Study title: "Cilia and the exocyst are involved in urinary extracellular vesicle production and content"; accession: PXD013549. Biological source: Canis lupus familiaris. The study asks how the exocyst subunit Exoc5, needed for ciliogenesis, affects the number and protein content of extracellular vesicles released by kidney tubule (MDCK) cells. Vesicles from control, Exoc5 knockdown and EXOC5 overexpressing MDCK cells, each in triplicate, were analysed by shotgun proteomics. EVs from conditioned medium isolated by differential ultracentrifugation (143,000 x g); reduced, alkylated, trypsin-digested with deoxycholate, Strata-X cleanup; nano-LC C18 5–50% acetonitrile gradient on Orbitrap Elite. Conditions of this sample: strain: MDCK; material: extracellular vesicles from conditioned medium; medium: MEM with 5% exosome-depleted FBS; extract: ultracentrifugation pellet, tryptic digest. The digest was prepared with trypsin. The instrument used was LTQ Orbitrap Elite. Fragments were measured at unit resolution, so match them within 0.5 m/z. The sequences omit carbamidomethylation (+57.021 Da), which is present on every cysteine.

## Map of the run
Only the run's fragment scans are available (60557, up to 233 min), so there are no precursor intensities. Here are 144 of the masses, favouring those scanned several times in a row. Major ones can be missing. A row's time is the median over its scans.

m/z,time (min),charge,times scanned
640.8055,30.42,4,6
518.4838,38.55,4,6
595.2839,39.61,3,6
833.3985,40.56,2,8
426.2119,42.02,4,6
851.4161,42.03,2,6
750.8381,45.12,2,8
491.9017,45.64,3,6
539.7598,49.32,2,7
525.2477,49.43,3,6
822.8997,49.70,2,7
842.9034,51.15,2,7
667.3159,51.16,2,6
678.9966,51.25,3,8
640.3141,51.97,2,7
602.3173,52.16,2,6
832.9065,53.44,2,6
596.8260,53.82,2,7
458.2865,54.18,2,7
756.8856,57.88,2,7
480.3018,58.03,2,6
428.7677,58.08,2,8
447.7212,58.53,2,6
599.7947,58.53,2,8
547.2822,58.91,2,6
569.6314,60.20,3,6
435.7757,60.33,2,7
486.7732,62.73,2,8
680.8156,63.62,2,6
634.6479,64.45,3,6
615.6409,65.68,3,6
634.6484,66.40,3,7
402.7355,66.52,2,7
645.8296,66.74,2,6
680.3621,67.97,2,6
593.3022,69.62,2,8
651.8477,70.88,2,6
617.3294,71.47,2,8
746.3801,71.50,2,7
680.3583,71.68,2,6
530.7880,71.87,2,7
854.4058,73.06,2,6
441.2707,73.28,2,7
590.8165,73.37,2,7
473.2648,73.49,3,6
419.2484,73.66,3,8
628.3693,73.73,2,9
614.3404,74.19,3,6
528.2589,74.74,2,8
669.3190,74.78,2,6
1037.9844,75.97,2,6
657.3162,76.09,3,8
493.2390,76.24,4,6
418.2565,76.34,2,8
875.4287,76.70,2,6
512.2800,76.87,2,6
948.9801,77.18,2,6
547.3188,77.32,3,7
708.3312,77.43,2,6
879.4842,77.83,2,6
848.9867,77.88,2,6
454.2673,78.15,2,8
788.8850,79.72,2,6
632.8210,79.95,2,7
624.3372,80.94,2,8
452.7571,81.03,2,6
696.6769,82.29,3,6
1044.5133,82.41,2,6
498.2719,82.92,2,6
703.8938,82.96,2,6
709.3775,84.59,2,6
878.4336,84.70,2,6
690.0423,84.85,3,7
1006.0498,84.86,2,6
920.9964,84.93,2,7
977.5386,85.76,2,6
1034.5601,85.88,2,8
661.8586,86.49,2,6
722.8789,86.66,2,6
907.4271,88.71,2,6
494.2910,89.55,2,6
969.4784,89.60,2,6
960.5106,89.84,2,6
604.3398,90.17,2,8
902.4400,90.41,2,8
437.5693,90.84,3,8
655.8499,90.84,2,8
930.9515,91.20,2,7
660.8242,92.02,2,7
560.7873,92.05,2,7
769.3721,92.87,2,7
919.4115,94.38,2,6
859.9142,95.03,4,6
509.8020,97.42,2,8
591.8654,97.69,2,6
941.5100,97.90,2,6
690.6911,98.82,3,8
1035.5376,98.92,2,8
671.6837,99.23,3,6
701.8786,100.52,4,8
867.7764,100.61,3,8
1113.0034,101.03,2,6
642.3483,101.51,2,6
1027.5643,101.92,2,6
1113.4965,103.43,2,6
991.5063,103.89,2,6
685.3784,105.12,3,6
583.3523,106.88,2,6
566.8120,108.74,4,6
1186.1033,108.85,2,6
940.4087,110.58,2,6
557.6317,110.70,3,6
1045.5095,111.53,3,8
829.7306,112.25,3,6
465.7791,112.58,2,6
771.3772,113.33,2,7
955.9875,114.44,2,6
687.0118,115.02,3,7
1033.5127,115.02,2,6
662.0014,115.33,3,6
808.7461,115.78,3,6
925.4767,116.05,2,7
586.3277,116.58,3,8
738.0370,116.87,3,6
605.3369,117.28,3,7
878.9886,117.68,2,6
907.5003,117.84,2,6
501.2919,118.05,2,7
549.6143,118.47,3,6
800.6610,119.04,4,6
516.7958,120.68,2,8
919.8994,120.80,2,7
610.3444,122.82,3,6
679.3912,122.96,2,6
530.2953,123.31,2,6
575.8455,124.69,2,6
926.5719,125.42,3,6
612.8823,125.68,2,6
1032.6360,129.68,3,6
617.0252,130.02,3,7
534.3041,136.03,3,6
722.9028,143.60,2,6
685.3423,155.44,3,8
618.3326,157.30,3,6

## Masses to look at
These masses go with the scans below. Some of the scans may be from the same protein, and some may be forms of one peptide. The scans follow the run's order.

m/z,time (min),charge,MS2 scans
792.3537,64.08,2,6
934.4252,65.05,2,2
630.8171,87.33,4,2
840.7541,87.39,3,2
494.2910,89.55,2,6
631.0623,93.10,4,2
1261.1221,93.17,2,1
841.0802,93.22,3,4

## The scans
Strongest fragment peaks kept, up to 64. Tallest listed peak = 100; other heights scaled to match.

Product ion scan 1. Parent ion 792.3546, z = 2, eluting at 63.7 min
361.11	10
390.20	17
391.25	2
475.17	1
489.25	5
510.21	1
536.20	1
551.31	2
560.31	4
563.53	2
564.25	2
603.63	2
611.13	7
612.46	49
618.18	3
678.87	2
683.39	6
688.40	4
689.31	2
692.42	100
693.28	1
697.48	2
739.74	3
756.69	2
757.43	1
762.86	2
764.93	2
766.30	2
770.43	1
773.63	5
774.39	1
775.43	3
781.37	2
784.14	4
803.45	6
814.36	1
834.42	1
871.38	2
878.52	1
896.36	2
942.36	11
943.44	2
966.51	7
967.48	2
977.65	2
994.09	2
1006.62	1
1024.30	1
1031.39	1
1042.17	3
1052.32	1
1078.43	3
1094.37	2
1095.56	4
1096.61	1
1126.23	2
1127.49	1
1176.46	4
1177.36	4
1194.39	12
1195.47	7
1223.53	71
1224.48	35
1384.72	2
Candidates:
* SLCPCYDQAVSQR: very strong
From: Carbonic anhydrase (CA2, A0A8C0MM32)
Peak labels: 390.20 -> y3; 489.25 -> y4; 560.31 -> y5; 688.40 -> y6; 803.45 -> y7; 966.51 -> y8; 1223.53 -> y10; 612.46 -> y10^2+; 692.42 -> y11^2+; 361.11 -> b3; 618.18 -> b5; 781.37 -> b6; 896.36 -> b7; 1095.56 -> b9; 1194.39 -> b10; 683.39 -> y11-H2O^2+; 1078.43 -> b9-NH3; 1176.46 -> b10-H2O; 1177.36 -> b10-NH3; 391.25 -> y3 isotope; 689.31 -> y6 isotope; 967.48 -> y8 isotope; 1096.61 -> b9 isotope; 1195.47 -> b10 isotope; 1224.48 -> y10 isotope

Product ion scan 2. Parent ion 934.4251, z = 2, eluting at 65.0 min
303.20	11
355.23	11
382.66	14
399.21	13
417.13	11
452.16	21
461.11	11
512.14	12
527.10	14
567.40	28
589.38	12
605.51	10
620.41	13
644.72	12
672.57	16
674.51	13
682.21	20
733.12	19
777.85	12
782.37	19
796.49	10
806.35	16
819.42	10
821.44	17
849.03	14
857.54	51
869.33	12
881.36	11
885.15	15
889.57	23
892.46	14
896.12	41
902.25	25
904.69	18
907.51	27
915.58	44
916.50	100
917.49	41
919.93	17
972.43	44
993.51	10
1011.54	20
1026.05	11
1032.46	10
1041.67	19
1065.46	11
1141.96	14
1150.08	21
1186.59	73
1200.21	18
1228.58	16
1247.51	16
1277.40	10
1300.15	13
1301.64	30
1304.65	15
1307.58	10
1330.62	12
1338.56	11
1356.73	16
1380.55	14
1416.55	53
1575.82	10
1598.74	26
Candidates:
* IRLEETDDVDDDYGGR: strong
From: Calpain-1 catalytic subunit (CAPN1, A0A8C0MRY6)
Peak labels: 452.16 -> y4; 567.40 -> y5; 682.21 -> y6; 896.12 -> y8; 1011.54 -> y9; 1356.73 -> y12; 1598.74 -> y14; 512.14 -> b4; 857.54 -> b7; 972.43 -> b8; 1186.59 -> b10; 1301.64 -> b11; 1416.55 -> b12; 993.51 -> y9-H2O; 1338.56 -> y12-H2O; 355.23 -> a3

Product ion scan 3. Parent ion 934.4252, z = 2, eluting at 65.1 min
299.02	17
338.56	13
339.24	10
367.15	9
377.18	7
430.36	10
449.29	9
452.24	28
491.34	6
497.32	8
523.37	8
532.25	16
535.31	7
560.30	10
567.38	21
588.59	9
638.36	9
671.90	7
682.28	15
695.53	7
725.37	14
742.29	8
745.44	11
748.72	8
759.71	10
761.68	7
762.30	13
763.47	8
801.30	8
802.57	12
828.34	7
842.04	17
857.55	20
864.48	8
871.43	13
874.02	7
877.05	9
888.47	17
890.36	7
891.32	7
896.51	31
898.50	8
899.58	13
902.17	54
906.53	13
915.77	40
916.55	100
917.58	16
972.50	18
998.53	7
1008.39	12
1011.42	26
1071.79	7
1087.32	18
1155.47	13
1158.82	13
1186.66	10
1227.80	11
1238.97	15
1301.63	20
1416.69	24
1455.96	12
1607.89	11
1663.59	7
The same precursor as scan 2 and at about the same time. Shared peaks include that scan's b10, b11, b12, y4, y5, y6, y8 and y9.
Candidates:
* IRLEETDDVDDDYGGR: very strong
From: Calpain-1 catalytic subunit (CAPN1, A0A8C0MRY6)
Peak labels: 452.24 -> y4; 567.38 -> y5; 682.28 -> y6; 896.51 -> y8; 1011.42 -> y9; 857.55 -> b7; 972.50 -> b8; 1186.66 -> b10; 1301.63 -> b11; 1416.69 -> b12; 497.32 -> y9-H2O^2+; 725.37 -> b6-NH3

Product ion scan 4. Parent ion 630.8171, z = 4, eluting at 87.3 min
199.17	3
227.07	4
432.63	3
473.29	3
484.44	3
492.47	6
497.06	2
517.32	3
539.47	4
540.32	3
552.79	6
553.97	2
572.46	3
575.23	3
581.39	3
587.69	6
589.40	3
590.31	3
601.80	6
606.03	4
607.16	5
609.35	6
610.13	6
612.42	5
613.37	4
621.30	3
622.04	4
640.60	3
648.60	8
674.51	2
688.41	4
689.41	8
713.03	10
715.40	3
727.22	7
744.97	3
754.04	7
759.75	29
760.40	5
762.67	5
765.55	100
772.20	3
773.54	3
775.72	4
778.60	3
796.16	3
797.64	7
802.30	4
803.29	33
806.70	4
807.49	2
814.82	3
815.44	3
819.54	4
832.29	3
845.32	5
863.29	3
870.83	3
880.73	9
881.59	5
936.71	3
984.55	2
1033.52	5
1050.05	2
Candidates:
* IINNGHSFNVEFDDSQDKTVLK: very strong
From: Carbonic anhydrase (CA2, A0A8C0MM32)
Peak labels: 648.60 -> y11^2+; 713.03 -> y12^2+; 819.54 -> y14^2+; 689.41 -> y18^3+; 765.55 -> y20^3+; 803.29 -> y21^3+; 227.07 -> b2; 199.17 -> a2; 759.75 -> y20-H2O^3+ or y20-NH3^3+

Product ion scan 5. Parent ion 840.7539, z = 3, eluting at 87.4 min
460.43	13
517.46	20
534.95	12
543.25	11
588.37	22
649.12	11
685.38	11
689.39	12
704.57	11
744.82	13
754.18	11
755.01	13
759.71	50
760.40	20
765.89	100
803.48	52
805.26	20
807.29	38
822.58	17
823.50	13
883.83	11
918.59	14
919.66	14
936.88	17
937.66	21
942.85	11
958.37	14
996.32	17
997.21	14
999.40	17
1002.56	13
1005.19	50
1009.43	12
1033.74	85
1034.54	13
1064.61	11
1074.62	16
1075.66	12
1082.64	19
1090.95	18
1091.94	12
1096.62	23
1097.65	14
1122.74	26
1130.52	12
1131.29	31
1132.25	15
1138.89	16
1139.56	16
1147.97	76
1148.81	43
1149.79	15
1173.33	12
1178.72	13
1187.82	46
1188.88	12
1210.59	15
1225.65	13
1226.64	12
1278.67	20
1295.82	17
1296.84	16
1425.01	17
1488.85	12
Candidates:
* IINNGHSFNVEFDDSQDKTVLK: very strong
From: Carbonic anhydrase (CA2, A0A8C0MM32)
Peak labels: 460.43 -> y4; 588.37 -> y5; 918.59 -> y8; 1033.74 -> y9; 517.46 -> y9^2+; 1295.82 -> y11; 1425.01 -> y12; 936.88 -> y16^2+; 1005.19 -> y17^2+; 1090.95 -> y19^2+; 1147.97 -> y20^2+; 803.48 -> y21^3+; 1096.62 -> b10; 1225.65 -> b11; 744.82 -> b13^2+; 1131.29 -> b20^2+; 1187.82 -> b21^2+; 1178.72 -> b21-H2O^2+; 1034.54 -> y9 isotope; 1097.65 -> b10 isotope; 1226.64 -> b11 isotope; 1296.84 -> y11 isotope

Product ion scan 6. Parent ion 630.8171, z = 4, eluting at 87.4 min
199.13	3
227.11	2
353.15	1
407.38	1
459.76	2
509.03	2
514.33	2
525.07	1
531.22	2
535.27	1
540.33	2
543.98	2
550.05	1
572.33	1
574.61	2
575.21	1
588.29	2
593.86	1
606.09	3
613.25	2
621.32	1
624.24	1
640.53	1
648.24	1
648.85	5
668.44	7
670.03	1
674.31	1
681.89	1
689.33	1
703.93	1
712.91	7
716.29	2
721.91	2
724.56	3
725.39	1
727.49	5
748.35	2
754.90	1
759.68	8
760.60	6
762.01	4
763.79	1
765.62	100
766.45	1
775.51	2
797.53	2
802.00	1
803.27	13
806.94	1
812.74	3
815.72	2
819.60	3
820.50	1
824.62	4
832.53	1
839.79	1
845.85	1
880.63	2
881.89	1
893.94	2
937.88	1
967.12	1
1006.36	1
Same precursor as scan 4 and at about the same time. The peaks in common include scan 4's y12^2+, y14^2+, y20^3+ and y21^3+.
Candidates:
* IINNGHSFNVEFDDSQDKTVLK: very strong
From: Carbonic anhydrase (CA2, A0A8C0MM32)
Peak labels: 459.76 -> y8^2+; 712.91 -> y12^2+; 819.60 -> y14^2+; 727.49 -> y19^3+; 765.62 -> y20^3+; 803.27 -> y21^3+; 199.13 -> a2

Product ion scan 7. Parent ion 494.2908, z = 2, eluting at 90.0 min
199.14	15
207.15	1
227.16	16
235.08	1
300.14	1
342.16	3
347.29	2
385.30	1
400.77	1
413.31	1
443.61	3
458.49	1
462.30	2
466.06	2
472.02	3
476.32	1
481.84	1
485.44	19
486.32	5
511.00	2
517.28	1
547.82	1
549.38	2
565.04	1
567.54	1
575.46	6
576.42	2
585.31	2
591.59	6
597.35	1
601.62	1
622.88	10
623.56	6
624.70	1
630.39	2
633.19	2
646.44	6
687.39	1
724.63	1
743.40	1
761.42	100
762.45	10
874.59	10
Candidates:
* ILDALDSIK: very strong
From: Carbonic anhydrase (CA2, A0A8C0MM32)
Peak labels: 347.29 -> y3; 462.30 -> y4; 575.46 -> y5; 646.44 -> y6; 761.42 -> y7; 874.59 -> y8; 227.16 -> b2; 342.16 -> b3; 199.14 -> a2; 485.44 -> parent-H2O^2+; 576.42 -> y5 isotope; 762.45 -> y7 isotope

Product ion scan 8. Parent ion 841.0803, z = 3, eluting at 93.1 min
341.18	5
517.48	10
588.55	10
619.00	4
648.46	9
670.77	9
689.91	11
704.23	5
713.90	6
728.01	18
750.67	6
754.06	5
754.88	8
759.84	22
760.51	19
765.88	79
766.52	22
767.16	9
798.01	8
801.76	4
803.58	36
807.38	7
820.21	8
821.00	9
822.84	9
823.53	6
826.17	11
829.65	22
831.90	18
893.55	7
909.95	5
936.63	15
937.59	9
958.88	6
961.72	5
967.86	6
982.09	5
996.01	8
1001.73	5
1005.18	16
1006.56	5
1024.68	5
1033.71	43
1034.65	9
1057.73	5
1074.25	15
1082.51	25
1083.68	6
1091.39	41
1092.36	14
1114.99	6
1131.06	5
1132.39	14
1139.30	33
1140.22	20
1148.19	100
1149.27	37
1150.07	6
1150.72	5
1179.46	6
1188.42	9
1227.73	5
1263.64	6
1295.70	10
Candidates:
* IINN(deam)GHSFNVEFDDSQDKTVLK: very weak
* IINNGHSFNVEFDDSQ(deam)DKTVLK: very weak
* IINNGHSFN(deam)VEFDDSQDKTVLK: very weak
The site of the modification is ambiguous.
From: Carbonic anhydrase (CA2, A0A8C0MM32), if the peptide is right
Peak labels for the first candidate: 588.55 -> y5; 1033.71 -> y9; 517.48 -> y9^2+; 1295.70 -> y11; 648.46 -> y11^2+; 936.63 -> y16^2+; 1005.18 -> y17^2+; 670.77 -> y17^3+; 1091.39 -> y19^2+; 728.01 -> y19^3+; 1148.19 -> y20^2+; 765.88 -> y20^3+; 803.58 -> y21^3+; 909.95 -> b16^2+; 967.86 -> b17^2+; 754.88 -> b20^3+; 1188.42 -> b21^2+; 1024.68 -> y18-H2O^2+; 1139.30 -> y20-H2O^2+; 1034.65 -> y9 isotope

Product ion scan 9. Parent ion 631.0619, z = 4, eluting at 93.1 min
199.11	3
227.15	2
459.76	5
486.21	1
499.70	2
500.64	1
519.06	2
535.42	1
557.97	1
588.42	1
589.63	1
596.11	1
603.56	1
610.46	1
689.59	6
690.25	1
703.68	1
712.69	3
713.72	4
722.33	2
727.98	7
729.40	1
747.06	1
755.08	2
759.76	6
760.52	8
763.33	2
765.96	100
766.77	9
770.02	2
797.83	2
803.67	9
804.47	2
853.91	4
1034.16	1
Against scan 4, the neutral mass is about 0.98 Da heavier. Shared peaks include scan 4's y12^2+, y18^3+, y20^3+ and y21^3+.
Candidates:
* IINN(deam)GHSFNVEFDDSQDKTVLK: moderate
* IINNGHSFN(deam)VEFDDSQDKTVLK: very weak
* IIN(deam)NGHSFNVEFDDSQDKTVLK: very weak
The site of the modification is ambiguous.
From: Carbonic anhydrase (CA2, A0A8C0MM32)
Peak labels for the first candidate: 459.76 -> y8^2+; 712.69 -> y12^2+; 689.59 -> y18^3+; 727.98 -> y19^3+; 765.96 -> y20^3+; 803.67 -> y21^3+; 199.11 -> a2

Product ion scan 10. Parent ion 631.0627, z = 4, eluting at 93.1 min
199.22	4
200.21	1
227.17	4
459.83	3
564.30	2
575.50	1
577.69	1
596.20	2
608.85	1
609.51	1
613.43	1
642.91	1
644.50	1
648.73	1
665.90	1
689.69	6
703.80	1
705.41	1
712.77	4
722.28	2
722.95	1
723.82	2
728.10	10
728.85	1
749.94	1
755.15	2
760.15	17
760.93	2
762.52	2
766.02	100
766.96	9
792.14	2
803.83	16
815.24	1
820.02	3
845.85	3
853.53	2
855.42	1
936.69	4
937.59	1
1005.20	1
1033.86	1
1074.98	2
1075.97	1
Candidates:
* IINN(deam)GHSFNVEFDDSQDKTVLK: weak
* IINNGHSFN(deam)VEFDDSQDKTVLK: very weak
* IIN(deam)NGHSFNVEFDDSQDKTVLK: very weak
The site of the modification is ambiguous.
From: Carbonic anhydrase (CA2, A0A8C0MM32)
Peak labels for the first candidate: 459.83 -> y8^2+; 712.77 -> y12^2+; 936.69 -> y16^2+; 689.69 -> y18^3+; 728.10 -> y19^3+; 766.02 -> y20^3+; 803.83 -> y21^3+; 227.17 -> b2; 845.85 -> b15^2+; 199.22 -> a2; 760.15 -> y20-NH3^3+ or y20-H2O^3+

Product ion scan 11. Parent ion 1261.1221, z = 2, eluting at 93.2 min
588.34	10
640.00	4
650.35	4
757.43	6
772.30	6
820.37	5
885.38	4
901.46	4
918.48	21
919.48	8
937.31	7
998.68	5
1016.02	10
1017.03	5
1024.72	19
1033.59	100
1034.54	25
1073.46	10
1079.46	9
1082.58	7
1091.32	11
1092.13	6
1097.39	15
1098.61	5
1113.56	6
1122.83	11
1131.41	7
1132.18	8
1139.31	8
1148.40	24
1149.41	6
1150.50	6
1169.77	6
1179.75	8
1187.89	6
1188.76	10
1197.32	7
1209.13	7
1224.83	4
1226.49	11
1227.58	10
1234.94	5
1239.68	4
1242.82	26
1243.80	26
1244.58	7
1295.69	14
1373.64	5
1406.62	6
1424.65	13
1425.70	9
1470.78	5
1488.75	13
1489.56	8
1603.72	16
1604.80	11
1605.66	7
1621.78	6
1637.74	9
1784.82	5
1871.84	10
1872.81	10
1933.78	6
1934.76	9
Against scan 5, the neutral mass is about 0.99 Da heavier. Shared peaks include scan 5's y5, y8, y9, y11, y12 and y19^2+.
Candidates:
* IINN(deam)GHSFNVEFDDSQDKTVLK: strong
* IIN(deam)NGHSFNVEFDDSQDKTVLK: very weak
The site of the modification is ambiguous.
From: Carbonic anhydrase (CA2, A0A8C0MM32)
Peak labels for the first candidate: 588.34 -> y5; 918.48 -> y8; 1033.59 -> y9; 1148.40 -> y10; 1295.69 -> y11; 1424.65 -> y12; 1637.74 -> y14; 1784.82 -> y15; 1871.84 -> y16; 1091.32 -> y19^2+; 650.35 -> b6; 1097.39 -> b10; 1226.49 -> b11; 1373.64 -> b12; 1488.75 -> b13; 1603.72 -> b14; 1933.78 -> b17; 901.46 -> y8-NH3; 1406.62 -> y12-H2O; 1024.72 -> y18-H2O^2+; 1079.46 -> b10-H2O; 1470.78 -> b13-H2O; 919.48 -> y8 isotope; 1034.54 -> y9 isotope; 1149.41 -> y10 isotope; 1227.58 -> b11 isotope; 1425.70 -> y12 isotope; 1489.56 -> b13 isotope; 1604.80 -> b14 isotope; 1872.81 -> y16 isotope

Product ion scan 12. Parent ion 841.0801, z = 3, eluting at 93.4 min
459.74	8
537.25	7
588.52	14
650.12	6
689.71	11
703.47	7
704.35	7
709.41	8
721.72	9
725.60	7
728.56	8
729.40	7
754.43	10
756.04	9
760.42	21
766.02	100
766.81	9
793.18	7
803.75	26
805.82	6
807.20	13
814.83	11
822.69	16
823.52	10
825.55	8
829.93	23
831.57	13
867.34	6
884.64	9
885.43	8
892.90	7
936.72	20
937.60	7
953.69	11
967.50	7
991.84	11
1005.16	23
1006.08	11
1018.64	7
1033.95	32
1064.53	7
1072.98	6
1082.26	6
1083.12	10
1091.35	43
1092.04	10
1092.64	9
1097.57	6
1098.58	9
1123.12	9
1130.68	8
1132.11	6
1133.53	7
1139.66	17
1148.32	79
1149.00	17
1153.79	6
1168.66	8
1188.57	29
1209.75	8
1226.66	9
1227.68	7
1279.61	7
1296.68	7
The same neutral mass as scan 11, at another charge and at about the same time. The peaks in common include that scan's b10, b11, y5 and y19^2+.
Candidates:
* IINN(deam)GHSFNVEFDDSQDKTVLK: strong
* IIN(deam)NGHSFNVEFDDSQDKTVLK: very weak
The site of the modification is ambiguous.
From: Carbonic anhydrase (CA2, A0A8C0MM32)
Peak labels for the first candidate: 588.52 -> y5; 703.47 -> y6; 831.57 -> y7; 892.90 -> y15^2+; 936.72 -> y16^2+; 1005.16 -> y17^2+; 1033.95 -> y18^2+; 689.71 -> y18^3+; 1091.35 -> y19^2+; 1148.32 -> y20^2+; 766.02 -> y20^3+; 803.75 -> y21^3+; 1097.57 -> b10; 1226.66 -> b11; 967.50 -> b17^2+; 1130.68 -> y10-H2O; 709.41 -> a7; 1227.68 -> b11 isotope

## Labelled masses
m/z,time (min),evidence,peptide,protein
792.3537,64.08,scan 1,SLCPCYDQAVSQR,CA2
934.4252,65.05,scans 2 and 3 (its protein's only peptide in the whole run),IRLEETDDVDDDYGGR,CAPN1 (rests on one peptide)
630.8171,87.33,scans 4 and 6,IINNGHSFNVEFDDSQDKTVLK,CA2
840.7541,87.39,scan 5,IINNGHSFNVEFDDSQDKTVLK,CA2
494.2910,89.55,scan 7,ILDALDSIK,CA2
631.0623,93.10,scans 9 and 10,IINN(deam)GHSFNVEFDDSQDKTVLK (site uncertain),CA2
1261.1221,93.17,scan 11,IINN(deam)GHSFNVEFDDSQDKTVLK (site uncertain),CA2
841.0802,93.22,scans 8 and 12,IINN(deam)GHSFNVEFDDSQDKTVLK (site uncertain),CA2

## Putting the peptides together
- Scans 1, 4, 5, 6, 7, 9, 10, 11 and 12: 3 peptides of Carbonic anhydrase (CA2, A0A8C0MM32). These scans cover residues 84-118 and 197-205 of its 298 residues. Scan 8 may belong here too.